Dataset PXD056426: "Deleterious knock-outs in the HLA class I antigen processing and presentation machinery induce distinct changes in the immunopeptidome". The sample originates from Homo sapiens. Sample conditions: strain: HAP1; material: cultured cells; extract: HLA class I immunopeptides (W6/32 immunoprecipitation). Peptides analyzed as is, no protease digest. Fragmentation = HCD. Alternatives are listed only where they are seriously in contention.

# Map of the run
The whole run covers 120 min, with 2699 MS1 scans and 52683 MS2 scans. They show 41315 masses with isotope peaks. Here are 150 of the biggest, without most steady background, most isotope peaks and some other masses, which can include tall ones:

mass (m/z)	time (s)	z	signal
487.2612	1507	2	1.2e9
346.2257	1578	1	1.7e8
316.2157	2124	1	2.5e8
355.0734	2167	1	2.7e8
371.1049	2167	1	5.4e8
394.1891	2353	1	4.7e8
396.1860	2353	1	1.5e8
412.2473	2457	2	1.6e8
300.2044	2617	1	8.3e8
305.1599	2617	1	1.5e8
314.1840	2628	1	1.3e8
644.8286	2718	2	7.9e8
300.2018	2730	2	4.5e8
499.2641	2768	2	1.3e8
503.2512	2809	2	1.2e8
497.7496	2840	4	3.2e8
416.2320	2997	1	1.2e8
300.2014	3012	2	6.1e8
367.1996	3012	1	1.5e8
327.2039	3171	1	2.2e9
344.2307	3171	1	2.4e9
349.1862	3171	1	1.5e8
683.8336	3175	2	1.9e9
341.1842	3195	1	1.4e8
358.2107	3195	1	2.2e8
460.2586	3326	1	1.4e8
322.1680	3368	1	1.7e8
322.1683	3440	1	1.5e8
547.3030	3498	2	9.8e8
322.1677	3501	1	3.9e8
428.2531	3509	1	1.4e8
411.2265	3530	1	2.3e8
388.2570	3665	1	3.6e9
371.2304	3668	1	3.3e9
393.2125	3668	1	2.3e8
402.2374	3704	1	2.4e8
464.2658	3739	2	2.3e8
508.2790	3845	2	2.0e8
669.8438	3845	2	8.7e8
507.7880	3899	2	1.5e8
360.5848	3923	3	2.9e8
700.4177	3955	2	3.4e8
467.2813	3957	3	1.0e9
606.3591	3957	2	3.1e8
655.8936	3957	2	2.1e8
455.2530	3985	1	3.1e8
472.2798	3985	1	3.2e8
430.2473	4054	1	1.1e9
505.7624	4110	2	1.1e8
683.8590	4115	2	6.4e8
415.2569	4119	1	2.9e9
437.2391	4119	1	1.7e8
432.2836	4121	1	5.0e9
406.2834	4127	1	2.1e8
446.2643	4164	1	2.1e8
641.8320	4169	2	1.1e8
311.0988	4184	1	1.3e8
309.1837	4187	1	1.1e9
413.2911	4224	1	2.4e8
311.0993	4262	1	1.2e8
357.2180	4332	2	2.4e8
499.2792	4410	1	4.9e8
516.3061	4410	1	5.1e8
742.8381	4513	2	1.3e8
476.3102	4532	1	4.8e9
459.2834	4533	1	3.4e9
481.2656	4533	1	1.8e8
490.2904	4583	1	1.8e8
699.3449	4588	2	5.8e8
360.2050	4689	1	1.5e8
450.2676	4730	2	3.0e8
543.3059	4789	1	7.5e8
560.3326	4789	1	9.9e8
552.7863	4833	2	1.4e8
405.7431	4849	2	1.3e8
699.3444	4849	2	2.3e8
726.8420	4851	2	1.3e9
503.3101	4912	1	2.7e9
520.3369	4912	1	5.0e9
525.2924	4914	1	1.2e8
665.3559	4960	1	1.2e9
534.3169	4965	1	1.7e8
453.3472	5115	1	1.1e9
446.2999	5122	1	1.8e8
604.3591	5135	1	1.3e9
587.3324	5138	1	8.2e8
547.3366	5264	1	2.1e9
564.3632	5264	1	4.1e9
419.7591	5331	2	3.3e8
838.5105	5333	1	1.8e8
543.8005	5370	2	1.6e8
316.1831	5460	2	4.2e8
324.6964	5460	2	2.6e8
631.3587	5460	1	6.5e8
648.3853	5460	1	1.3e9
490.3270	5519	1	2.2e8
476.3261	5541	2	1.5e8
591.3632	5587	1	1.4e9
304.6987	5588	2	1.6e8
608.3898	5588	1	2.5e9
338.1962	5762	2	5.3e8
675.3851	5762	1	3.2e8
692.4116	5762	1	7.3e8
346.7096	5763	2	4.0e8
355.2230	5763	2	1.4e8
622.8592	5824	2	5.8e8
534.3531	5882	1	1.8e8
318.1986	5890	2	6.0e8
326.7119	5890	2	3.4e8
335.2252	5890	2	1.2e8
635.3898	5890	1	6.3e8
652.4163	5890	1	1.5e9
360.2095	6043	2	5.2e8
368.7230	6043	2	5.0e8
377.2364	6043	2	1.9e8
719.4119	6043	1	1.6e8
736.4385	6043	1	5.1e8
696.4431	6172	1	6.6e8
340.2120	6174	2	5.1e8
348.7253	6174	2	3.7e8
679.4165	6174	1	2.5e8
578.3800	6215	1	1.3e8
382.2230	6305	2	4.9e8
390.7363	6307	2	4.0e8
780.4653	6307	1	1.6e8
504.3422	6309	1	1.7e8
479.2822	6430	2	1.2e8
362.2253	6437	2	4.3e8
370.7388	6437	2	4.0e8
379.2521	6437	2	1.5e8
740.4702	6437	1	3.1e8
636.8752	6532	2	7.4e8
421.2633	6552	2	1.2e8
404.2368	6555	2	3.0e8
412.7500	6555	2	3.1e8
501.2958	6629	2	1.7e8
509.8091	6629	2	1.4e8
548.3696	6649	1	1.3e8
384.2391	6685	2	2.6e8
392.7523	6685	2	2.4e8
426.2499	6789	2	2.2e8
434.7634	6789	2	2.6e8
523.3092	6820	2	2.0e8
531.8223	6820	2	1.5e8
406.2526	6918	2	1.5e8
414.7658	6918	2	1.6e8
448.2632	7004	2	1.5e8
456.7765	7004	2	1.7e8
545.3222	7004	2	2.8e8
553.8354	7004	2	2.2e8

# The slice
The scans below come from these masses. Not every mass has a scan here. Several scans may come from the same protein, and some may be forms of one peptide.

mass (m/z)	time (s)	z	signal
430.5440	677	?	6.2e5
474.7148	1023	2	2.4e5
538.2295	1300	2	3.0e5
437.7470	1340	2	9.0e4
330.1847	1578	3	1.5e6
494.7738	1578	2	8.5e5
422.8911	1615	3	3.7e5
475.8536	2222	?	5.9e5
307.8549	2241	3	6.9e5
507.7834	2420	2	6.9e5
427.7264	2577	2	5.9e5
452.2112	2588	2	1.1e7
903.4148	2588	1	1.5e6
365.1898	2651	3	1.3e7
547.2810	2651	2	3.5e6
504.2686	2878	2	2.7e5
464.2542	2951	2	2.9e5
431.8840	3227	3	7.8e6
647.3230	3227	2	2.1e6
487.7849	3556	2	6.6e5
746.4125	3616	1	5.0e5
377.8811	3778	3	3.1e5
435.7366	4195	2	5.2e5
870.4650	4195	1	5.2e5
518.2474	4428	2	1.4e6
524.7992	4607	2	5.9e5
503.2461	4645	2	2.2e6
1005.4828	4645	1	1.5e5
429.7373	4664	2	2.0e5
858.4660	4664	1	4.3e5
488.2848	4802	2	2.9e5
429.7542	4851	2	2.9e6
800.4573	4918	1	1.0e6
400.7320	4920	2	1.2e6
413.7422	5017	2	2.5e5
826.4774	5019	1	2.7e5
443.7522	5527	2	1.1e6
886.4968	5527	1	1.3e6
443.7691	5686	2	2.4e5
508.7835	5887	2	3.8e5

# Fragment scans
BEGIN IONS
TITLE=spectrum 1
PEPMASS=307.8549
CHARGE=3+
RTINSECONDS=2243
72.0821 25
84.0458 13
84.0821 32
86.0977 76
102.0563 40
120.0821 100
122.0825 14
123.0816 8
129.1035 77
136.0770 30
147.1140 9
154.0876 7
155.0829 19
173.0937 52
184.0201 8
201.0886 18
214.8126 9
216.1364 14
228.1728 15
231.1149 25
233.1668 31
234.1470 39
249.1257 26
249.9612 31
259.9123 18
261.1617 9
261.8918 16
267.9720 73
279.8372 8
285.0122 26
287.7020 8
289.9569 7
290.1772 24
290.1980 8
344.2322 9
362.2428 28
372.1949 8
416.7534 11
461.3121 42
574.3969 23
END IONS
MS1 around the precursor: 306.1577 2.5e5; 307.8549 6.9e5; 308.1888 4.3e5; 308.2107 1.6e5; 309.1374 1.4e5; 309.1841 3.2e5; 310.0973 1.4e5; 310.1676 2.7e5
Peak annotations: [(147.1140, "y1 +K"), (234.1470, "y2 +S"), (362.2428, "y3 +K"), (461.3121, "y4 +V"), (574.3969, "y5 +L"), (287.7020, "y5^2+"), (201.0886, "b2 +AE"), (129.1035, "y1-H2O"), (216.1364, "y2-H2O"), (344.2322, "y3-H2O"), (416.7534, "y7-H2O^2+"), (173.0937, "a2"), (228.1728, "VK internal"), (233.1668, "FL-CO internal"), (261.1617, "FL internal"), (72.0821, "V immonium"), (84.0458, "E-H2O immonium"), (84.0821, "K-NH3 immonium"), (86.0977, "L/I immonium"), (102.0563, "E immonium"), (120.0821, "F immonium")]
Possible identities: {"AEFLVKSK": "very strong"}
Protein: Lysine-specific histone demethylase 1A (KDM1A, O60341)

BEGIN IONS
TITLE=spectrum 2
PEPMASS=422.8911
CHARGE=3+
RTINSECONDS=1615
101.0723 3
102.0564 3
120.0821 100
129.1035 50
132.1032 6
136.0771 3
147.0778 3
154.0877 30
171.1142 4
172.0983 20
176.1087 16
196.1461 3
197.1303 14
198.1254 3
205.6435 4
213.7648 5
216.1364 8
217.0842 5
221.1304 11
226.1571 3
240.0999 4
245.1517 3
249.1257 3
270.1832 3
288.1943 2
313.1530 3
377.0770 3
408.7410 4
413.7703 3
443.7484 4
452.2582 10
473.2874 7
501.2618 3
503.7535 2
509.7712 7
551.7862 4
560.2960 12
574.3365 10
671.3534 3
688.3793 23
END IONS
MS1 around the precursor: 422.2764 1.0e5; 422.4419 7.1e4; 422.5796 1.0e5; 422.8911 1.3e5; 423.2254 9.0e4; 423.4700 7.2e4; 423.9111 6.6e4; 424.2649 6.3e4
Peak annotations: [(132.1032, "y1 +L"), (473.2874, "y4 +GRQ"), (574.3365, "y5 +T"), (688.3793, "y6 +N"), (408.7410, "y7^2+ +K"), (452.2582, "y8^2+ +S"), (509.7712, "y9^2+ +D"), (560.2960, "y10^2+ +T"), (249.1257, "b2 +FT"), (671.3534, "y6-NH3"), (443.7484, "y8-NH3^2+"), (501.2618, "y9-NH3^2+"), (551.7862, "y10-NH3^2+"), (221.1304, "a2"), (198.1254, "SK-H2O internal"), (216.1364, "SK internal"), (217.0842, "TD internal"), (101.0723, "Q immonium"), (120.0821, "F immonium")]
Possible identities: {"FTDSKNTGRQL": "very strong"}
Protein: N-acetylglucosamine-1-phosphotransferase subunits alpha/beta (GNPTAB, Q3T906)

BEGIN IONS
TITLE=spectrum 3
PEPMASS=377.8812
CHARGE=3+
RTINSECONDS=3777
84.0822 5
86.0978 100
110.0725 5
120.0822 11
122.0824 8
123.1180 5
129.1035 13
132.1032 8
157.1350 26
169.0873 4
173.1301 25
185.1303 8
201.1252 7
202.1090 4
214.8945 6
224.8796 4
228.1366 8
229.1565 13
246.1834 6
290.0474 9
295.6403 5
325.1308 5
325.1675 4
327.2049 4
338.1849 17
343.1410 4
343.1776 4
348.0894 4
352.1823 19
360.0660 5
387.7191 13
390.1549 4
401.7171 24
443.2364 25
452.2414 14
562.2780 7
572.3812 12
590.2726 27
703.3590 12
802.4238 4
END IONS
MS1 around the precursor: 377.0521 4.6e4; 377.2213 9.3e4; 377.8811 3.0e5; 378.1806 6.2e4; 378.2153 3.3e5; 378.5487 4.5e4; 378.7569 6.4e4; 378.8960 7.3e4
Peak annotations: [(132.1032, "y1 +L"), (229.1565, "y2 +P"), (201.1252, "b2 +SL"), (590.2726, "b5 +DHH"), (295.6403, "b5^2+"), (703.3590, "b6 +I"), (352.1823, "b6^2+"), (802.4238, "b7 +V"), (401.7171, "b7^2+"), (452.2414, "b8^2+ +T"), (343.1776, "b6-H2O^2+"), (443.2364, "b8-H2O^2+"), (173.1301, "a2"), (562.2780, "a5"), (390.1549, "DHH internal"), (86.0978, "L/I immonium"), (110.0725, "H immonium")]
Possible identities: {"SLDHHIVTPL": "very strong"}
Protein: Inter-alpha-trypsin inhibitor heavy chain H2 (ITIH2, P19823)

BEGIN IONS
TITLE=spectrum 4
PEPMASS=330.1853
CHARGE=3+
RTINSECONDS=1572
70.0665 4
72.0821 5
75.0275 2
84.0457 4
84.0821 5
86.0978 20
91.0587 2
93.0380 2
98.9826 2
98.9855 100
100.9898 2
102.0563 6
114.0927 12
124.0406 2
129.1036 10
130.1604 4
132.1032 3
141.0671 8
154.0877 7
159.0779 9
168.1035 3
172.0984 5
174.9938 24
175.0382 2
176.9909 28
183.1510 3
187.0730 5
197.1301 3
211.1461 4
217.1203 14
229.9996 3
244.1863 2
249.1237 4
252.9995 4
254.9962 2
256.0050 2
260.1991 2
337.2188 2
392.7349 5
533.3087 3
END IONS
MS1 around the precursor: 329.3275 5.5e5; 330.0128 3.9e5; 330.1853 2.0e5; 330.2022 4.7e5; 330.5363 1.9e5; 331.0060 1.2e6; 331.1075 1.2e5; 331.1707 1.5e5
Peak annotations: [(132.1032, "y1 +L"), (260.1991, "y2 +K"), (244.1863, "y4^2+ +VK"), (337.2188, "y6^2+ +GE"), (187.0730, "b2 +GE"), (114.0927, "y1-H2O"), (392.7349, "y7-H2O^2+"), (159.0779, "a2"), (72.0821, "V immonium"), (84.0457, "E-H2O immonium"), (84.0821, "K-NH3 immonium"), (86.0978, "L/I immonium"), (102.0563, "E immonium")]
Possible identities: {"GEEGEVKKL": "very strong"}
Protein: Protein SCAF11 (SCAF11, Q99590)

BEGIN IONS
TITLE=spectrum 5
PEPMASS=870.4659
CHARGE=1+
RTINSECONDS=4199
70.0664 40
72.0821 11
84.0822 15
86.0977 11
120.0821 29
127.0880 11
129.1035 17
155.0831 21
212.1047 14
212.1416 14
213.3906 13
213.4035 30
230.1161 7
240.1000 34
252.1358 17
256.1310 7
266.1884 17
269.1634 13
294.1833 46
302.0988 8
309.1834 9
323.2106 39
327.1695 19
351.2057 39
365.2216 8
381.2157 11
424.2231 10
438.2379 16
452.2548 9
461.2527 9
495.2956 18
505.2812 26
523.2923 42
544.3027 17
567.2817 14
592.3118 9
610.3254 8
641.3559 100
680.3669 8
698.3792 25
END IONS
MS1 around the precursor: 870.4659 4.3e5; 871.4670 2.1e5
Peak annotations: [(544.3027, "y5"), (641.3559, "y6 +P"), (698.3792, "y7 +G"), (230.1161, "b3 +ATG"), (327.1695, "b4 +P"), (424.2231, "b5 +P"), (523.2923, "b6 +V"), (610.3254, "b7 +S"), (680.3669, "y7-H2O"), (505.2812, "b6-H2O"), (592.3118, "b7-H2O"), (495.2956, "a6"), (127.0880, "GP-CO internal"), (155.0831, "GP internal"), (252.1358, "GPP internal"), (256.1310, "TGP internal"), (294.1833, "PPV internal"), (351.2057, "GPPV internal"), (381.2157, "PPVS internal"), (70.0664, "P immonium"), (72.0821, "V immonium"), (86.0977, "L/I immonium")]
Possible identities: {"ATGPPVSEL": "very strong"}
Protein: Histone H1.5 (H1-5, P16401)

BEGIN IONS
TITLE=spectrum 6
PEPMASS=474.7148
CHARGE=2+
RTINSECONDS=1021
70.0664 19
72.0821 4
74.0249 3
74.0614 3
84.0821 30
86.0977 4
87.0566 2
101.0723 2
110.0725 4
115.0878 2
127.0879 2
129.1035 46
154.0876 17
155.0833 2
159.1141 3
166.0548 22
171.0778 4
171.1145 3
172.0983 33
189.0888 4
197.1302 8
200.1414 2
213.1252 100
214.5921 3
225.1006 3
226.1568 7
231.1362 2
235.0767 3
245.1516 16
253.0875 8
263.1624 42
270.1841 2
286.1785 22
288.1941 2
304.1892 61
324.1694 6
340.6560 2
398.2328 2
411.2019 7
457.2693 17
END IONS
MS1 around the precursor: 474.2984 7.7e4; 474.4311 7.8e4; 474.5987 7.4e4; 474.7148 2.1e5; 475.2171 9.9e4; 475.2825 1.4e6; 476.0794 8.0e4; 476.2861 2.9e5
Peak annotations: [(166.0548, "y1 +M[+15.9949]"), (253.0875, "y2 +S"), (324.1694, "b3 +SVH"), (411.2019, "b4 +S"), (189.0888, "y2-CH4SO"), (235.0767, "y2-H2O"), (159.1141, "a2"), (70.0664, "P immonium"), (72.0821, "V immonium"), (74.0614, "T immonium"), (110.0725, "H immonium")]
Possible identities: {"SVHSPSTSM[+15.9949]": "strong"}
Protein: Cyclin-dependent kinase 2-associated protein 1 (CDK2AP1, O14519)

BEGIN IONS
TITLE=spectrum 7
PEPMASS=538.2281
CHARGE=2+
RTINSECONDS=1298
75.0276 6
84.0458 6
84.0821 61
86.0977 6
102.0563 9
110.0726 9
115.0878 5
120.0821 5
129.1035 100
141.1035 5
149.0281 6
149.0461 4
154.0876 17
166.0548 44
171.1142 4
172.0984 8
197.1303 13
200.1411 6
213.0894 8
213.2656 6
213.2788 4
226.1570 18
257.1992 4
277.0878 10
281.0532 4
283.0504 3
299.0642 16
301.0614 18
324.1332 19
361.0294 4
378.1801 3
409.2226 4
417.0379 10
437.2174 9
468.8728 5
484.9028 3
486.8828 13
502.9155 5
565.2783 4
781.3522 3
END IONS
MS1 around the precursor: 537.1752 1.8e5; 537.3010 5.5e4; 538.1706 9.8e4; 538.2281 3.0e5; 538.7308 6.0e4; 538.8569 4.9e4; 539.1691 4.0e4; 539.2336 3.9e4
Peak annotations: [(166.0548, "y1 +M[+15.9949]"), (324.1332, "b3 +GEH"), (437.2174, "b4 +I"), (565.2783, "b5 +Q"), (781.3522, "b7 +DT"), (277.0878, "y2-H2O"), (409.2226, "a4"), (84.0458, "E-H2O immonium"), (86.0977, "L/I immonium"), (102.0563, "E immonium"), (110.0726, "H immonium")]
Possible identities: {"GEHIQDTEM[+15.9949]": "very strong"}
Protein: Rhotekin (RTKN, Q9BST9)

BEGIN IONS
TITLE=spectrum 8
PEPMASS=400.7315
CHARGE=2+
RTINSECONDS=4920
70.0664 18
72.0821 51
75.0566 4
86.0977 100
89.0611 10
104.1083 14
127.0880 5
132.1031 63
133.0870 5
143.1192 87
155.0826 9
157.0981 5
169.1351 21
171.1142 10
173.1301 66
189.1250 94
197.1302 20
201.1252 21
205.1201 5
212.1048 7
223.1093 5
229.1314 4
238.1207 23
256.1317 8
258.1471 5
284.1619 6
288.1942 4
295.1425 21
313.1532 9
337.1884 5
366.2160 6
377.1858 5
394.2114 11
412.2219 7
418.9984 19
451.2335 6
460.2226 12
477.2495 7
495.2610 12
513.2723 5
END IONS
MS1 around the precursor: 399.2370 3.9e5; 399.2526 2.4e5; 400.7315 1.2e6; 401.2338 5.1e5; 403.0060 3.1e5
Peak annotations: [(132.1031, "y1 +I"), (189.1250, "y2 +G"), (288.1942, "y3 +V"), (201.1252, "b2 +SL"), (258.1471, "b3 +G"), (412.2219, "b5 +PG"), (513.2723, "b6 +T"), (171.1142, "y2-H2O"), (337.1884, "b4-H2O"), (394.2114, "b5-H2O"), (495.2610, "b6-H2O"), (173.1301, "a2"), (127.0880, "GP-CO internal"), (155.0826, "GP internal"), (157.0981, "VG internal"), (212.1048, "GPG internal"), (238.1207, "PGT-H2O internal"), (256.1317, "PGT internal"), (313.1532, "GPGT internal"), (70.0664, "P immonium"), (72.0821, "V immonium"), (86.0977, "L/I immonium")]
Possible identities: {"SLGPGTVGI": "strong"}
Protein: Gamma-secretase subunit APH-1B (APH1B, Q8WW43)

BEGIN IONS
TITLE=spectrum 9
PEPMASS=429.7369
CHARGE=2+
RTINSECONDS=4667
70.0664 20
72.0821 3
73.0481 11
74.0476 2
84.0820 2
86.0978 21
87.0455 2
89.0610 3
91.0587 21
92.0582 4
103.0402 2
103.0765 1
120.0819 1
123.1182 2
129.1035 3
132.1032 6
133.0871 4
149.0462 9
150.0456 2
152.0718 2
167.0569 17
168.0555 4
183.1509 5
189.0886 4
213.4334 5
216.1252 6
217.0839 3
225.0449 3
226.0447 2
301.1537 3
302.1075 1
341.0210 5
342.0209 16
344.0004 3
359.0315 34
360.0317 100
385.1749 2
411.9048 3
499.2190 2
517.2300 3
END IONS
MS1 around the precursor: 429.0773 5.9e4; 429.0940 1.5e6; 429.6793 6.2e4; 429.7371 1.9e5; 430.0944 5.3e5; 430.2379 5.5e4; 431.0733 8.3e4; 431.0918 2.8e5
Peak annotations: [(132.1032, "y1 +L"), (217.0839, "b2 +SE"), (517.2300, "b5 +SVN"), (385.1749, "b4-H2O"), (499.2190, "b5-H2O"), (189.0886, "a2"), (70.0664, "P immonium"), (72.0821, "V immonium"), (86.0978, "L/I immonium")]
Possible identities: {"SESVNPIL": "strong"}
Protein: Abnormal spindle-like microcephaly-associated protein (ASPM, Q8IZT6)

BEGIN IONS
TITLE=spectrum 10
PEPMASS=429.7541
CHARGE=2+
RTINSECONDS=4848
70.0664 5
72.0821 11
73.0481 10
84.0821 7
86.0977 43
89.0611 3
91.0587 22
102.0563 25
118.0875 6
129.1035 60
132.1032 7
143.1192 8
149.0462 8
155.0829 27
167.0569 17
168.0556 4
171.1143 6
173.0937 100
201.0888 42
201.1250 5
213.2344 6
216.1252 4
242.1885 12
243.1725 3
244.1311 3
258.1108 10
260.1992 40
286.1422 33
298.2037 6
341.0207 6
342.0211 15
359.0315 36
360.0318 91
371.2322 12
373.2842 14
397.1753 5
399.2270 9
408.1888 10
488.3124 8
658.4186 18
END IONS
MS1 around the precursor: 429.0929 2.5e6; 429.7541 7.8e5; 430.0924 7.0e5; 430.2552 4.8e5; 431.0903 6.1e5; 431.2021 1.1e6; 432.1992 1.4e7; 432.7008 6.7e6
Peak annotations: [(132.1032, "y1 +L"), (260.1992, "y2 +K"), (373.2842, "y3 +I"), (488.3124, "y4 +D"), (658.4186, "y6 +GL"), (201.0888, "b2 +AE"), (258.1108, "b3 +G"), (242.1885, "y2-H2O"), (243.1725, "y2-NH3"), (173.0937, "a2"), (286.1422, "GLD internal"), (399.2270, "GLDI internal"), (84.0821, "K-NH3 immonium"), (86.0977, "L/I immonium"), (102.0563, "E immonium")]
Possible identities: {"AEGLDIKL": "very strong"}
Protein: Lysine-specific histone demethylase 1A (KDM1A, O60341)

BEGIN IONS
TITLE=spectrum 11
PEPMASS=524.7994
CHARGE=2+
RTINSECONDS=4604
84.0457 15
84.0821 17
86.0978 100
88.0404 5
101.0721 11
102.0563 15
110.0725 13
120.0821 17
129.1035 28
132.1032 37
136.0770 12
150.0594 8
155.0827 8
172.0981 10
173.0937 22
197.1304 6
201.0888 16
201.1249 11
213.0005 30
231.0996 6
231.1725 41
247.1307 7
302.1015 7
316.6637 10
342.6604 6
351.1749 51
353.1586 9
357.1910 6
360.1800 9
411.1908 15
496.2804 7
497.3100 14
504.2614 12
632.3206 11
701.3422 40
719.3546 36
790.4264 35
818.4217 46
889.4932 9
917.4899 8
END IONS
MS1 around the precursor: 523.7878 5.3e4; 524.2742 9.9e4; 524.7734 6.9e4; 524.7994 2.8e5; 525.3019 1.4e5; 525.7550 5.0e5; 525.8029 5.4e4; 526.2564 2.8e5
Peak annotations: [(132.1032, "y1 +L"), (231.1725, "y2 +V"), (357.1910, "b3 +REA"), (504.2614, "b4 +F"), (632.3206, "b5 +Q"), (316.6637, "b5^2+"), (719.3546, "b6 +S"), (360.1800, "b6^2+"), (818.4217, "b7 +V"), (917.4899, "b8 +V"), (701.3422, "b6-H2O"), (351.1749, "b6-H2O^2+"), (790.4264, "a7"), (889.4932, "a8"), (173.0937, "EA-CO internal"), (201.0888, "EA internal"), (84.0457, "E-H2O immonium"), (86.0978, "L/I immonium"), (101.0721, "Q immonium"), (102.0563, "E immonium"), (120.0821, "F immonium")]
Possible identities: {"REAFQSVVL": "very strong"}
Protein: Enhancer of mRNA-decapping protein 4 (EDC4, Q6P2E9)

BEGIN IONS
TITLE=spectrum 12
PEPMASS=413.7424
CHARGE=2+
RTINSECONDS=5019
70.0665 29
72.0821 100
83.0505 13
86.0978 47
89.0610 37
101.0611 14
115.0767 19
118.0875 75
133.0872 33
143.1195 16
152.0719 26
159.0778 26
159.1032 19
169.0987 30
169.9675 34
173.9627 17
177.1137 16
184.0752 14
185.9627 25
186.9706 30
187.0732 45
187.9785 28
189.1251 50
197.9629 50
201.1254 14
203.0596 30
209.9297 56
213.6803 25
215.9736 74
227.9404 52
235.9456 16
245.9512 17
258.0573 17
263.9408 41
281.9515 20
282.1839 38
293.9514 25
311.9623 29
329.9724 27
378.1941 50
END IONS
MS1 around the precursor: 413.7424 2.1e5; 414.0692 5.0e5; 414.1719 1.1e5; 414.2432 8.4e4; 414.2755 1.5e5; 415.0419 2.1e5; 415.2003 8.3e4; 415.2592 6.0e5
Peak annotations: [(118.0875, "y1 +V"), (189.1251, "y2 +A"), (187.0732, "b2 +GE"), (159.0778, "a2"), (282.1839, "PAL internal"), (70.0665, "P immonium"), (72.0821, "V immonium"), (86.0978, "L/I immonium")]
Possible identities: {"GEAPALVAV": "strong"}
Protein: Ectopic P granules protein 5 homolog (EPG5, Q9HCE0)

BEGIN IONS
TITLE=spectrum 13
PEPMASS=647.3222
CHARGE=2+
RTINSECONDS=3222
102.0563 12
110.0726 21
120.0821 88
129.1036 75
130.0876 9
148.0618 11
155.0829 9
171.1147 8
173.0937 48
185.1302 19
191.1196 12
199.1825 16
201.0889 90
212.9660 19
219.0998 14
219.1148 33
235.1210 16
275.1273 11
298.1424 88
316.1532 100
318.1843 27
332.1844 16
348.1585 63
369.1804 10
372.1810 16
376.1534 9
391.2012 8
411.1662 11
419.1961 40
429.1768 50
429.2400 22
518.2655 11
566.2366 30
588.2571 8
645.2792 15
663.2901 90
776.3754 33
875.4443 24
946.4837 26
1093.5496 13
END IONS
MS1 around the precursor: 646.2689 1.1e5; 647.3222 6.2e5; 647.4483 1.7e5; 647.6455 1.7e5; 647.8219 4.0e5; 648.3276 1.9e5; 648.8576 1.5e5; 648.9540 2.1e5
Peak annotations: [(429.1768, "y4"), (566.2366, "y5 +H"), (663.2901, "y6 +P"), (776.3754, "y7 +L"), (875.4443, "y8 +V"), (946.4837, "y9 +A"), (1093.5496, "y10 +F"), (201.0889, "b2 +AE"), (348.1585, "b3 +F"), (419.1961, "b4 +A"), (518.2655, "b5 +V"), (411.1662, "y4-H2O"), (645.2792, "y6-H2O"), (173.0937, "a2"), (391.2012, "a4"), (171.1147, "AV internal"), (191.1196, "FA-CO internal"), (219.1148, "FA internal"), (235.1210, "PH internal"), (275.1273, "HH internal"), (318.1843, "FAV internal"), (372.1810, "PHH internal"), (588.2571, "PHHSE internal"), (102.0563, "E immonium"), (110.0726, "H immonium"), (120.0821, "F immonium")]
Possible identities: {"AEFAVLPHHSEG": "very strong"}
Protein: Extracellular matrix organizing protein FRAS1 (FRAS1, Q86XX4)

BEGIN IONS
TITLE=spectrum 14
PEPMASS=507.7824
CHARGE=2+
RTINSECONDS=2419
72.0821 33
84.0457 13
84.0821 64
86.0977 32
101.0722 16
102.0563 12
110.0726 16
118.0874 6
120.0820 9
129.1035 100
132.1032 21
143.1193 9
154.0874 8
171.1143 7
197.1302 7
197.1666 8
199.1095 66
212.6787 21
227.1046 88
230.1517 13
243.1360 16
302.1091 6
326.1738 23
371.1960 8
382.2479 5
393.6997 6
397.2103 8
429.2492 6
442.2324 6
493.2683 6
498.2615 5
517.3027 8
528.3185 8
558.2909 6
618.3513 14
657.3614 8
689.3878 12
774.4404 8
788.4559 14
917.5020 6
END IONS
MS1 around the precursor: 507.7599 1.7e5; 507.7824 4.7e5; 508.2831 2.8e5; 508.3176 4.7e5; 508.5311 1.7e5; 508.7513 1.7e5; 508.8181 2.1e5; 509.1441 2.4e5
Peak annotations: [(132.1032, "y1 +L"), (517.3027, "y4 +KQE"), (618.3513, "y5 +T"), (689.3878, "y6 +A"), (788.4559, "y7 +V"), (917.5020, "y8 +E"), (227.1046, "b2 +PE"), (326.1738, "b3 +V"), (397.2103, "b4 +A"), (498.2615, "b5 +T"), (442.2324, "b8^2+ +KQE"), (243.1360, "y2-H2O"), (371.1960, "y3-H2O"), (199.1095, "a2"), (143.1193, "VA-CO internal"), (171.1143, "VA internal"), (230.1517, "TK internal"), (429.2492, "ATKQ internal"), (72.0821, "V immonium"), (84.0457, "E-H2O immonium"), (84.0821, "K-NH3 immonium"), (86.0977, "L/I immonium"), (101.0722, "Q immonium"), (102.0563, "E immonium")]
Possible identities: {"PEVATKQEL": "very strong"}
Protein: DNA ligase 1 (LIG1, P18858)

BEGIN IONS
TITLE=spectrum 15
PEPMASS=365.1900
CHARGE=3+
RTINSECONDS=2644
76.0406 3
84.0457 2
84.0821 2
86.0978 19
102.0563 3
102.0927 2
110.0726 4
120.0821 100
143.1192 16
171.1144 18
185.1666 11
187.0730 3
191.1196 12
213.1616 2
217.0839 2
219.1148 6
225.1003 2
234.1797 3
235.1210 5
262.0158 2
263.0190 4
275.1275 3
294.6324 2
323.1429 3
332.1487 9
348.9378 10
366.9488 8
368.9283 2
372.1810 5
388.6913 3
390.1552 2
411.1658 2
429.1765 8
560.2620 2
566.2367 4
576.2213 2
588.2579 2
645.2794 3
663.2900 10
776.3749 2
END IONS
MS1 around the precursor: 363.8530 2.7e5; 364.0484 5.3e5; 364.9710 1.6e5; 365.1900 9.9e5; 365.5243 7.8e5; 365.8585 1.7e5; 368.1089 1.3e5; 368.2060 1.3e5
Relative to scan 13, the neutral mass is about 200.08 Da lighter. Shared peaks include scan 13's y4, y5, y6 and y7. Moved by the same mass: scan 13's b4 to 219.1148 (b2 here).
Peak annotations: [(76.0406, "y1 +G"), (429.1765, "y4 +HSE"), (566.2367, "y5 +H"), (663.2900, "y6 +P"), (332.1487, "y6^2+"), (776.3749, "y7 +L"), (388.6913, "y7^2+"), (219.1148, "b2 +FA"), (187.0730, "y2-H2O"), (411.1658, "y4-H2O"), (645.2794, "y6-H2O"), (323.1429, "y6-H2O^2+"), (191.1196, "a2"), (143.1192, "AV-CO internal"), (171.1144, "AV internal"), (185.1666, "VL-CO internal"), (213.1616, "VL internal"), (217.0839, "SE internal"), (225.1003, "HS internal"), (235.1210, "PH internal"), (275.1275, "HH internal"), (372.1810, "PHH internal"), (588.2579, "PHHSE internal"), (84.0457, "E-H2O immonium"), (86.0978, "L/I immonium"), (102.0563, "E immonium"), (110.0726, "H immonium"), (120.0821, "F immonium")]
Possible identities: {"FAVLPHHSEG": "very strong"}
Protein: Extracellular matrix organizing protein FRAS1 (FRAS1, Q86XX4)

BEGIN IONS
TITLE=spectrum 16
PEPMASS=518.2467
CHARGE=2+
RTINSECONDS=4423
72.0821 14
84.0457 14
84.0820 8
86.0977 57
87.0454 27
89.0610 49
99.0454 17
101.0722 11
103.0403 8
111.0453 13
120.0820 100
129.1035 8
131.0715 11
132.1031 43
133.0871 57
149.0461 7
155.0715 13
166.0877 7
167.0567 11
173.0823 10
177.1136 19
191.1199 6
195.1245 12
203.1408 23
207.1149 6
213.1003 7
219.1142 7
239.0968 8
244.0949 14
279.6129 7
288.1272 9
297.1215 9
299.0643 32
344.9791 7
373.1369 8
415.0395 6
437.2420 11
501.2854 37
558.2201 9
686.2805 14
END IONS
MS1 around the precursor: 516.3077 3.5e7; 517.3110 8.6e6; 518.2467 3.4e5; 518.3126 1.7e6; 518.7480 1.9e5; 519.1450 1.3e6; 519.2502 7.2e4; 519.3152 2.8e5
Peak annotations: [(132.1031, "y1 +L"), (203.1408, "y2 +A"), (244.0949, "b2 +NE"), (373.1369, "b3 +E"), (558.2201, "b5 +GQ"), (686.2805, "b6 +Q"), (84.0457, "E-H2O immonium"), (86.0977, "L/I immonium"), (101.0722, "Q immonium"), (120.0820, "F immonium")]
Possible identities: {"NEEGQQFAL": "very strong"}
Protein: Serine/threonine-protein kinase RIO2 (RIOK2, Q9BVS4)

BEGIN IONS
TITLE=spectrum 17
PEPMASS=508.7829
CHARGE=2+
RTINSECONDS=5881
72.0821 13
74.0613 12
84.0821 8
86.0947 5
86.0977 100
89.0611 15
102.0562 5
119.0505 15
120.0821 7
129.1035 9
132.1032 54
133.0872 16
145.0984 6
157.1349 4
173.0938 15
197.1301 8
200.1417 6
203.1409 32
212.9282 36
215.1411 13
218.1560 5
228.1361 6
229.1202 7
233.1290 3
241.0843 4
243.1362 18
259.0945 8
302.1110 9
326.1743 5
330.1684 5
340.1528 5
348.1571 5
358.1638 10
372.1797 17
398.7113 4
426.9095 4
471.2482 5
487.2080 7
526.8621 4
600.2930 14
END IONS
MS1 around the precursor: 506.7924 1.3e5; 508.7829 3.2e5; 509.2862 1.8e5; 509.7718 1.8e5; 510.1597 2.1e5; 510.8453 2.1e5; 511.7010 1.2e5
Peak annotations: [(132.1032, "y1 +L"), (203.1409, "y2 +A"), (243.1362, "b2 +IE"), (372.1797, "b3 +E"), (471.2482, "b4 +V"), (600.2930, "b5 +E"), (215.1411, "a2"), (145.0984, "TA-CO internal"), (173.0938, "TA internal"), (229.1202, "EV internal"), (241.0843, "EE-H2O internal"), (259.0945, "EE internal"), (340.1528, "EEV-H2O internal"), (358.1638, "EEV internal"), (487.2080, "EEVE internal"), (72.0821, "V immonium"), (74.0613, "T immonium"), (86.0977, "L/I immonium"), (102.0562, "E immonium")]
Possible identities: {"IEEVEITAL": "very strong"}
Protein: Eukaryotic peptide chain release factor GTP-binding subunit ERF3A (GSPT1, P15170) (or a close relative)

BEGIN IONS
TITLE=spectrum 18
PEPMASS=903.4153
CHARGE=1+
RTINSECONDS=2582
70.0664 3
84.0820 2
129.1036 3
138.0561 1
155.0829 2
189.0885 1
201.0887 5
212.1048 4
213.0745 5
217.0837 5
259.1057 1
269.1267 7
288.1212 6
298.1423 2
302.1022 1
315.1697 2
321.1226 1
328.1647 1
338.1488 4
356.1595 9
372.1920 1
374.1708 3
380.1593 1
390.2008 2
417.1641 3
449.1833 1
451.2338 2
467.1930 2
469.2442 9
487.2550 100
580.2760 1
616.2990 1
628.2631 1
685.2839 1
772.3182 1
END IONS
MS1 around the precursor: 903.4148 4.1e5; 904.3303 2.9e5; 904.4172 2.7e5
Peak annotations: [(390.2008, "y5"), (487.2550, "y6 +P"), (616.2990, "y7 +E"), (217.0837, "b2 +SE"), (288.1212, "b3 +A"), (417.1641, "b4 +E"), (628.2631, "b7 +PGG"), (685.2839, "b8 +G"), (772.3182, "b9 +S"), (315.1697, "y4-H2O"), (372.1920, "y5-H2O"), (469.2442, "y6-H2O"), (189.0885, "a2"), (155.0829, "PG internal"), (201.0887, "EA internal"), (212.1048, "PGG internal"), (259.1057, "GGGS internal"), (269.1267, "PGGG internal"), (298.1423, "AEP internal"), (356.1595, "PGGGS internal"), (70.0664, "P immonium")]
Possible identities: {"SEAEPGGGSL": "very strong"}
Protein: Eukaryotic peptide chain release factor GTP-binding subunit ERF3A (GSPT1, P15170)

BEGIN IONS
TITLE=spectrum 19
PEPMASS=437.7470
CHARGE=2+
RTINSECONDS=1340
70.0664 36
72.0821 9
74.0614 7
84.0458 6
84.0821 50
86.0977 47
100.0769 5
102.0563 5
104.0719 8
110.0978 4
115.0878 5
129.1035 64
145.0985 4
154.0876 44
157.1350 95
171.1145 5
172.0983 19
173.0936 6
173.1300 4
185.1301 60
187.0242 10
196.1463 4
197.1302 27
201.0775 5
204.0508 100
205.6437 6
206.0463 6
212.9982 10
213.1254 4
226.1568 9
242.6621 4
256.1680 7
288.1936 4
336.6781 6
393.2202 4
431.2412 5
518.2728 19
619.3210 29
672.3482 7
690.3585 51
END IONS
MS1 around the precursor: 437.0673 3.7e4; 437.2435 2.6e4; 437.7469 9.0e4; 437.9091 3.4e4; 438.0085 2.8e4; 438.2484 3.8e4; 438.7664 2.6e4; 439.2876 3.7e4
Peak annotations: [(431.2412, "y4"), (518.2728, "y5 +S"), (619.3210, "y6 +T"), (690.3585, "y7 +A"), (185.1301, "b2 +AL"), (256.1680, "b3 +A"), (393.2202, "b8^2+"), (672.3482, "y7-H2O"), (336.6781, "y7-H2O^2+"), (157.1350, "a2"), (145.0985, "AT-CO internal"), (173.0936, "AT internal"), (74.0614, "T immonium"), (86.0977, "L/I immonium")]
Possible identities: {"ALATSNARA": "very strong"}
Protein: Neuroendocrine secretory protein 55 (GNAS, O95467)

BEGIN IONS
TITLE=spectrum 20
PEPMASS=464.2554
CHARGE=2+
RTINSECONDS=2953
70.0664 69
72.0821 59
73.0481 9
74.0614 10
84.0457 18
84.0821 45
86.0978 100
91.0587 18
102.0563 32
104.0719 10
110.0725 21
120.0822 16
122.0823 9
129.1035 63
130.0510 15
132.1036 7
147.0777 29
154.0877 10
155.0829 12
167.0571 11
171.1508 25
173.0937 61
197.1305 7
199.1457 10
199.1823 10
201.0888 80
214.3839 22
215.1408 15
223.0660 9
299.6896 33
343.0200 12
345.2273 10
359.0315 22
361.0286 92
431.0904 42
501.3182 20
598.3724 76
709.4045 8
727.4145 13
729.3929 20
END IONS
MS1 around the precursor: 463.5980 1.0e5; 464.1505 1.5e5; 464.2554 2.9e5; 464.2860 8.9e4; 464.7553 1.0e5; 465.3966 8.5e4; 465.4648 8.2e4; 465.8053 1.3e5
Peak annotations: [(132.1036, "y1 +L"), (345.2273, "y3 +RG"), (501.3182, "y5 +GV"), (598.3724, "y6 +P"), (299.6896, "y6^2+"), (727.4145, "y7 +E"), (201.0888, "b2 +AE"), (709.4045, "y7-H2O"), (173.0937, "a2"), (155.0829, "PG internal"), (70.0664, "P immonium"), (72.0821, "V immonium"), (84.0457, "E-H2O immonium"), (86.0978, "L/I immonium"), (102.0563, "E immonium")]
Possible identities: {"AEEPGVRGL": "very strong"}
Protein: Phospholipid transfer protein C2CD2L (C2CD2L, O14523)

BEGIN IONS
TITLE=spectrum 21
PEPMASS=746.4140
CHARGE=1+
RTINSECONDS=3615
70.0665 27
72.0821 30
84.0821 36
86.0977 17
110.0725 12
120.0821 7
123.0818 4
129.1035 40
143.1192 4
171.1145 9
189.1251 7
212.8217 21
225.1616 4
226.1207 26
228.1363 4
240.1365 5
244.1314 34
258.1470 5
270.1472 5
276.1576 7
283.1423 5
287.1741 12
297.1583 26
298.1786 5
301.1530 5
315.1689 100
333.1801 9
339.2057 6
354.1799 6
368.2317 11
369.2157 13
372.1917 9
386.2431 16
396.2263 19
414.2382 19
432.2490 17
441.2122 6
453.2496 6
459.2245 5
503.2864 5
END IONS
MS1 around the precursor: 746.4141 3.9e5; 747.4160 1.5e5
Peak annotations: [(189.1251, "y2 +GL"), (276.1576, "y3 +S"), (333.1801, "y4 +G"), (432.2490, "y5 +V"), (503.2864, "y6 +A"), (244.1314, "b3 +GSV"), (315.1689, "b4 +A"), (414.2382, "b5 +V"), (171.1145, "y2-H2O"), (258.1470, "y3-H2O"), (297.1583, "b4-H2O"), (396.2263, "b5-H2O"), (453.2496, "b6-H2O"), (287.1741, "a4"), (386.2431, "a5"), (228.1363, "AVG internal"), (301.1530, "VGSG internal"), (72.0821, "V immonium"), (86.0977, "L/I immonium")]
Possible identities: {"GSVAVGSGL": "very strong"}
Protein: Nucleoporin Nup37 (NUP37, Q8NFH4)

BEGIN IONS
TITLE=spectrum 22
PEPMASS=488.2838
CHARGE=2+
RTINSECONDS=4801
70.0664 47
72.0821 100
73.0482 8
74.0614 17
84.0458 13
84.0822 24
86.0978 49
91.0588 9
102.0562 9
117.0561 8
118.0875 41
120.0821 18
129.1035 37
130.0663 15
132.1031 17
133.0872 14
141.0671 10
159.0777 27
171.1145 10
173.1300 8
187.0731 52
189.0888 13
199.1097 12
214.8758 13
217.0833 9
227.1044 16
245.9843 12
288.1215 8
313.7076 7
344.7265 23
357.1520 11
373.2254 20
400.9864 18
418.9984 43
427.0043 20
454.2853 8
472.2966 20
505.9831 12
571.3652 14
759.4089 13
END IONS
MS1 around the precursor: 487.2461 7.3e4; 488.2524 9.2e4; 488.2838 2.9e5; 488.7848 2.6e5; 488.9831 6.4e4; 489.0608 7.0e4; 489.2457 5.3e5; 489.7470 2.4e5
Peak annotations: [(118.0875, "y1 +V"), (344.7265, "y6^2+"), (187.0731, "b2 +GE"), (288.1215, "b3 +T"), (759.4089, "b7"), (159.0777, "a2"), (171.1145, "TP-CO internal"), (199.1097, "TP internal"), (373.2254, "PFK internal"), (472.2966, "PFKV internal"), (571.3652, "PFKVV internal"), (70.0664, "P immonium"), (72.0821, "V immonium"), (74.0614, "T immonium"), (84.0458, "E-H2O immonium"), (84.0822, "K-NH3 immonium"), (102.0562, "E immonium"), (120.0821, "F immonium")]
Possible identities: {"GETPFKVVV": "very strong"}
Protein: Protein O-glucosyltransferase 3 (POGLUT3, Q7Z4H8)

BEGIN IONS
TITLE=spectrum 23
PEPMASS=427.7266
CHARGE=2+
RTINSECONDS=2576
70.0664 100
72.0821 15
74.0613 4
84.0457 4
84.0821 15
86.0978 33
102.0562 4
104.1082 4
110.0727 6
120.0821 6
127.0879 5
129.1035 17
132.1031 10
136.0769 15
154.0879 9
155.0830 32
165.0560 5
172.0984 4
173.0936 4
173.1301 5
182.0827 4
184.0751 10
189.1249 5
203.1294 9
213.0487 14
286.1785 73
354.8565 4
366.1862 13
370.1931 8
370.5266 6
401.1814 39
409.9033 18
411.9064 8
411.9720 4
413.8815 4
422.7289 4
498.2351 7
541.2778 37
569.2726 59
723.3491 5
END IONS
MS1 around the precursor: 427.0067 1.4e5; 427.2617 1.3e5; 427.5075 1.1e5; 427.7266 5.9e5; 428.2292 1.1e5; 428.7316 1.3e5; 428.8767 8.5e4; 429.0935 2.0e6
Peak annotations: [(132.1031, "y1 +L"), (189.1249, "y2 +G"), (286.1785, "y3 +P"), (401.1814, "b3 +RED"), (498.2351, "b4 +P"), (569.2726, "b5 +A"), (723.3491, "b7 +PG"), (541.2778, "a5"), (127.0879, "PG-CO internal"), (155.0830, "PG internal"), (70.0664, "P immonium"), (84.0457, "E-H2O immonium"), (86.0978, "L/I immonium"), (102.0562, "E immonium")]
Possible identities: {"REDPAPGL": "very strong"}
Protein: E3 ubiquitin-protein ligase Jade-2 (JADE2, Q9NQC1)

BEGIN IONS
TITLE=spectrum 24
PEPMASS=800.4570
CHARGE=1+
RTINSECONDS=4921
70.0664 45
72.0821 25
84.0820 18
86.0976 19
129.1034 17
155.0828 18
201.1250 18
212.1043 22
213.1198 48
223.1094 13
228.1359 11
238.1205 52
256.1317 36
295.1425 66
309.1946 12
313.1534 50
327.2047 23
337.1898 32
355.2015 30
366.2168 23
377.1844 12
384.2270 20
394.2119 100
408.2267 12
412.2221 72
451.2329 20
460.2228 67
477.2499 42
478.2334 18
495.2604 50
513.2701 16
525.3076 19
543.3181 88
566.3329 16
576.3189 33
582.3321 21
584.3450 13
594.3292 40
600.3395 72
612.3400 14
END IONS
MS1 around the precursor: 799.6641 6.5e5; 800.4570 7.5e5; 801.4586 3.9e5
Same neutral mass as scan 8, in a different charge state and at about the same time. Recurring here: that scan's b2, b5 and b6.
Peak annotations: [(543.3181, "y6"), (600.3395, "y7 +G"), (201.1250, "b2 +SL"), (355.2015, "b4 +GP"), (412.2221, "b5 +G"), (513.2701, "b6 +T"), (612.3400, "b7 +V"), (525.3076, "y6-H2O"), (582.3321, "y7-H2O"), (337.1898, "b4-H2O"), (394.2119, "b5-H2O"), (495.2604, "b6-H2O"), (594.3292, "b7-H2O"), (327.2047, "a4"), (384.2270, "a5"), (584.3450, "a7"), (155.0828, "GP internal"), (212.1043, "GPG internal"), (238.1205, "PGT-H2O internal"), (256.1317, "PGT internal"), (313.1534, "GPGT internal"), (70.0664, "P immonium"), (72.0821, "V immonium"), (86.0976, "L/I immonium")]
Possible identities: {"SLGPGTVGI": "moderate", "SPAGVTVLG": "very weak"}
Protein: Gamma-secretase subunit APH-1B (APH1B, Q8WW43), if the peptide is right

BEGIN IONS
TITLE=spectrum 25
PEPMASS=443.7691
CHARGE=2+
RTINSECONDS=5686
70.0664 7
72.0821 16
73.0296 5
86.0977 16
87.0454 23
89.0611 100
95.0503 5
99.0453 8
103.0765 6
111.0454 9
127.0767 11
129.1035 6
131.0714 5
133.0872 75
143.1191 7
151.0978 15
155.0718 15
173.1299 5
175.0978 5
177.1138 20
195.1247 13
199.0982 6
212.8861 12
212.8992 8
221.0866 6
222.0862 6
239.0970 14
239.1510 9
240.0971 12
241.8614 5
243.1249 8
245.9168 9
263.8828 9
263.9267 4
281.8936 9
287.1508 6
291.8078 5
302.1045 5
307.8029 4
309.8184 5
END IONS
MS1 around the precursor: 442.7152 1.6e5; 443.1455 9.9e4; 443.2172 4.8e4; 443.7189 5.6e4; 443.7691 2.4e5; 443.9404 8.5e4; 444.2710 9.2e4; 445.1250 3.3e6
Peak annotations: no ion series assigned
Possible identities: no peptide assigned

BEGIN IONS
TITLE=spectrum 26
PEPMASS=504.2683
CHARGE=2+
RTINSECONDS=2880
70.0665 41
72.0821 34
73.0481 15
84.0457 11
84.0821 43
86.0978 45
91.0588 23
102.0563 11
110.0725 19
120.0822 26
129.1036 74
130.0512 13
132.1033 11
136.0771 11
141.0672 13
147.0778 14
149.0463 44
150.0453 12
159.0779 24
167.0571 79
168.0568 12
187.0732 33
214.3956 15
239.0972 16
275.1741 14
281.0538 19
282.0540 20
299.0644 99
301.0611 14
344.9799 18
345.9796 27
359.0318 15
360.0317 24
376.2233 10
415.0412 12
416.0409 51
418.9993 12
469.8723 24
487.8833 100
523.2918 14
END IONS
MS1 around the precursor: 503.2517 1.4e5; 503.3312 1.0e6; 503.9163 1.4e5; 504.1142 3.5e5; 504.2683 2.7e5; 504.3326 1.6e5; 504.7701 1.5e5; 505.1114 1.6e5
Peak annotations: [(147.0778, "y1 +Q"), (275.1741, "y2 +K"), (376.2233, "y3 +T"), (523.2918, "y4 +F"), (187.0732, "b2 +GE"), (130.0512, "y1-NH3"), (159.0779, "a2"), (84.0457, "E-H2O immonium"), (84.0821, "K-NH3 immonium"), (86.0978, "L/I immonium"), (102.0563, "E immonium"), (120.0822, "F immonium")]
Possible identities: {"GEANIFTKQ": "very strong"}
Protein: Serine/threonine-protein kinase RIO2 (RIOK2, Q9BVS4)

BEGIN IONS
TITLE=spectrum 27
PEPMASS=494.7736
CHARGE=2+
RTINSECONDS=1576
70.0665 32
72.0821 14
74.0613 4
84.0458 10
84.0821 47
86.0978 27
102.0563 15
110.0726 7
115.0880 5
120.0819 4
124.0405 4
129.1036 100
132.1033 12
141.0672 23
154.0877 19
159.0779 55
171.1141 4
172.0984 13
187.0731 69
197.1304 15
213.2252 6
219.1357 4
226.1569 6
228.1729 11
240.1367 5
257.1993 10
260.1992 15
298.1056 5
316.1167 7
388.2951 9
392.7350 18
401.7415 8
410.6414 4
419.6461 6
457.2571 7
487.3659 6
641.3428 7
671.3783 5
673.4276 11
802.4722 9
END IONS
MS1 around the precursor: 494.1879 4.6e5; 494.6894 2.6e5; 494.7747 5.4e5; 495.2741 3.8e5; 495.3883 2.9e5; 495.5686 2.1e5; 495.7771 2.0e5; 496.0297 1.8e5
The same neutral mass as scan 4, in a different charge state and at about the same time. Shared peaks include that scan's b2, y1 and y2.
Peak annotations: [(132.1033, "y1 +L"), (260.1992, "y2 +K"), (388.2951, "y3 +K"), (487.3659, "y4 +V"), (673.4276, "y6 +GE"), (802.4722, "y7 +E"), (401.7415, "y7^2+"), (187.0731, "b2 +GE"), (316.1167, "b3 +E"), (392.7350, "y7-H2O^2+"), (457.2571, "y8-H2O^2+"), (298.1056, "b3-H2O"), (159.0779, "a2"), (228.1729, "VK internal"), (257.1993, "KK internal"), (72.0821, "V immonium"), (84.0458, "E-H2O immonium"), (84.0821, "K-NH3 immonium"), (86.0978, "L/I immonium"), (102.0563, "E immonium")]
Possible identities: {"GEEGEVKKL": "very strong"}
Protein: Protein SCAF11 (SCAF11, Q99590)

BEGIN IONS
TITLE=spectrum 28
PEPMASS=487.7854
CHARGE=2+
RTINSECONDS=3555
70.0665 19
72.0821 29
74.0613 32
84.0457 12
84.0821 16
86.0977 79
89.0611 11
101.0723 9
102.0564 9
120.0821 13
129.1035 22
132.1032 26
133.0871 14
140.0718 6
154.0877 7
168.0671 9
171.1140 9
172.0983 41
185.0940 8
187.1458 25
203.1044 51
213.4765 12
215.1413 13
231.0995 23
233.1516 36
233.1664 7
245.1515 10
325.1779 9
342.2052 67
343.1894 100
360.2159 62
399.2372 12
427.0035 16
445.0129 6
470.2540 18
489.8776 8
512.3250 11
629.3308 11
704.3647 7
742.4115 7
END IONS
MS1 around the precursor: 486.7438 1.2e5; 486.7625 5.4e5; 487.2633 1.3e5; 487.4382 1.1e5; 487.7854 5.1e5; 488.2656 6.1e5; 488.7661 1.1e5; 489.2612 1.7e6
Peak annotations: [(132.1032, "y1 +L"), (233.1516, "y2 +T"), (231.0995, "b2 +TE"), (629.3308, "b6"), (742.4115, "b7 +I"), (215.1413, "y2-H2O"), (74.0613, "a1"), (203.1044, "a2"), (399.2372, "GNKV internal"), (72.0821, "V immonium"), (84.0457, "E-H2O immonium"), (84.0821, "K-NH3 immonium"), (86.0977, "L/I immonium"), (102.0564, "E immonium")]
Possible identities: {"TEGNKVITL": "strong", "TGTVGNVLTL": "very weak"}
Protein: Intermembrane lipid transfer protein VPS13C (VPS13C, Q709C8)

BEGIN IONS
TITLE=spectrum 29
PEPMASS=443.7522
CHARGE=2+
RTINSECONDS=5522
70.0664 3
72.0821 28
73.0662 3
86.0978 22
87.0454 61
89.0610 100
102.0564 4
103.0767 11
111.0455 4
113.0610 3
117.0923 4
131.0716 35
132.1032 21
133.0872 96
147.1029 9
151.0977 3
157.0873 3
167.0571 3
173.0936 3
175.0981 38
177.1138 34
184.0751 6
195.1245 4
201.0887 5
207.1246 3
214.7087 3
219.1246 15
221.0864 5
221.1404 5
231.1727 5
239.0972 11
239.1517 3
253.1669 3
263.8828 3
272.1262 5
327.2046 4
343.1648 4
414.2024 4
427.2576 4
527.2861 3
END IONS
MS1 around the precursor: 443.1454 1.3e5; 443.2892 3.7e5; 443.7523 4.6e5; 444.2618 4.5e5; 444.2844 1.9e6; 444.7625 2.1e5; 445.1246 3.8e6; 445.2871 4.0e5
Peak annotations: [(132.1032, "y1 +L"), (231.1727, "y2 +V"), (201.0887, "b2 +AE"), (272.1262, "b3 +A"), (343.1648, "b4 +A"), (414.2024, "b5 +A"), (527.2861, "b6 +L"), (173.0936, "a2"), (72.0821, "V immonium"), (86.0978, "L/I immonium"), (102.0564, "E immonium")]
Possible identities: {"AEAAALEVL": "very strong"}
Protein: Outer kinetochore KNL1 complex subunit ZWINT (ZWINT, O95229)

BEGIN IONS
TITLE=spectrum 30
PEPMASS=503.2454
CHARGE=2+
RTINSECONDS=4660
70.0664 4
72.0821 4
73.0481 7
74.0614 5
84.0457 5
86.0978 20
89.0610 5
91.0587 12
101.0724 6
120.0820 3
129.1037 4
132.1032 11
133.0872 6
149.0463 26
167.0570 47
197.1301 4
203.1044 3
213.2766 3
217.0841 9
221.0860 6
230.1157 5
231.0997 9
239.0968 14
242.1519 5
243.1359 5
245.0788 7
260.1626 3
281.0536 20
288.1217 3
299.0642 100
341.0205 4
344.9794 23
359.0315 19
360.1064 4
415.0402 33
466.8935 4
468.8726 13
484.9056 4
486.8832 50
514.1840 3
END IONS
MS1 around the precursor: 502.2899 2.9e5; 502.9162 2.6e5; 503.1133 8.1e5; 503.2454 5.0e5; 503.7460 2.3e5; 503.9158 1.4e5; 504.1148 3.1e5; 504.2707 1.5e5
Peak annotations: [(132.1032, "y1 +L"), (260.1626, "y2 +Q"), (245.0788, "b2 +DE"), (360.1064, "b3 +D"), (242.1519, "y2-H2O"), (243.1359, "y2-NH3"), (514.1840, "b5-H2O"), (217.0841, "a2"), (74.0614, "T immonium"), (84.0457, "E-H2O immonium"), (86.0978, "L/I immonium"), (101.0724, "Q immonium")]
Possible identities: {"DEDATLTQL": "strong"}
Protein: Coatomer subunit epsilon (COPE, O14579)

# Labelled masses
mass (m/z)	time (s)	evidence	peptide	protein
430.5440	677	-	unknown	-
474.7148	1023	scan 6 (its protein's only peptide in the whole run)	SVHSPSTSM[+15.9949]	CDK2AP1 (rests on one peptide)
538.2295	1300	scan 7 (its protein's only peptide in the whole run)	GEHIQDTEM[+15.9949]	RTKN (rests on one peptide)
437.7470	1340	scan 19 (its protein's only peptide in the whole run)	ALATSNARA	GNAS (rests on one peptide)
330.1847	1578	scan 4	GEEGEVKKL	SCAF11
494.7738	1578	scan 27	GEEGEVKKL	SCAF11
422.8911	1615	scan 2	FTDSKNTGRQL	GNPTAB
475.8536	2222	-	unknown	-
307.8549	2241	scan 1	AEFLVKSK	KDM1A
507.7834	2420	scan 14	PEVATKQEL	LIG1
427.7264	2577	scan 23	REDPAPGL	JADE2
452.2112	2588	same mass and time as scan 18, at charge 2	SEAEPGGGSL	GSPT1
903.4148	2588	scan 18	SEAEPGGGSL	GSPT1
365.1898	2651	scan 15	FAVLPHHSEG	FRAS1
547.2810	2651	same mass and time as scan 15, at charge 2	FAVLPHHSEG	FRAS1
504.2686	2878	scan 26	GEANIFTKQ	RIOK2
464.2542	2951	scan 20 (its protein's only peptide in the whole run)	AEEPGVRGL	C2CD2L (rests on one peptide)
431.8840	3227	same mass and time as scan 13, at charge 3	AEFAVLPHHSEG	FRAS1
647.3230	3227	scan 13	AEFAVLPHHSEG	FRAS1
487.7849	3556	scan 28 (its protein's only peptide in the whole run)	TEGNKVITL	VPS13C (rests on one peptide)
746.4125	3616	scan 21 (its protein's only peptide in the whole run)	GSVAVGSGL	NUP37 (rests on one peptide)
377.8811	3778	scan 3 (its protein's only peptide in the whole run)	SLDHHIVTPL	ITIH2 (rests on one peptide)
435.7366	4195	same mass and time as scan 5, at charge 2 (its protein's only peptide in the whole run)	ATGPPVSEL	H1-5 (rests on one peptide)
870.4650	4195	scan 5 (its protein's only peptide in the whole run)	ATGPPVSEL	H1-5 (rests on one peptide)
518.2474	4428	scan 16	NEEGQQFAL	RIOK2
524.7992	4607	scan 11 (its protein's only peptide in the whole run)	REAFQSVVL	EDC4 (rests on one peptide)
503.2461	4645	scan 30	DEDATLTQL	COPE
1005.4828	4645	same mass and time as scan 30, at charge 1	DEDATLTQL	COPE
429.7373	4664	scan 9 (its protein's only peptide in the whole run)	SESVNPIL	ASPM (rests on one peptide)
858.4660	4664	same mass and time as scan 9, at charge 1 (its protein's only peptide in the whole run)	SESVNPIL	ASPM (rests on one peptide)
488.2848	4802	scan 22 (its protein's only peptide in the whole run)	GETPFKVVV	POGLUT3 (rests on one peptide)
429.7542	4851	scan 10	AEGLDIKL	KDM1A
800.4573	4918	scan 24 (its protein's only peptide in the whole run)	SLGPGTVGI (uncertain)	APH1B, if the peptide is right (rests on one peptide)
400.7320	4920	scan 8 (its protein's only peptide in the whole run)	SLGPGTVGI	APH1B (rests on one peptide)
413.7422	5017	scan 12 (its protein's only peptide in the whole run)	GEAPALVAV	EPG5 (rests on one peptide)
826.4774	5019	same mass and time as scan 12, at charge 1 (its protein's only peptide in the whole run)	GEAPALVAV	EPG5 (rests on one peptide)
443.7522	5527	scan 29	AEAAALEVL	ZWINT
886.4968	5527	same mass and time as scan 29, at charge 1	AEAAALEVL	ZWINT
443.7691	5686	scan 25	unknown	-
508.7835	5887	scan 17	IEEVEITAL	GSPT1 (or a close relative)

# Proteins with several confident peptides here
- Scans 1 and 10: 2 peptides of Lysine-specific histone demethylase 1A (KDM1A, O60341). These scans cover residues 476-483 and 579-586 of its 852 residues.
- Scans 13 and 15: 2 peptides of Extracellular matrix organizing protein FRAS1 (FRAS1, Q86XX4). These scans cover residues 15-26 of its 4008 residues.
- Scans 16 and 26: 2 peptides of Serine/threonine-protein kinase RIO2 (RIOK2, Q9BVS4). These scans cover residues 114-122 and 524-532 of its 552 residues.
- Scans 17 and 18: 2 peptides of Eukaryotic peptide chain release factor GTP-binding subunit ERF3A (GSPT1, P15170). These scans cover residues 28-37 and 420-428 of its 499 residues. 1 of the peptides could also come from a close relative.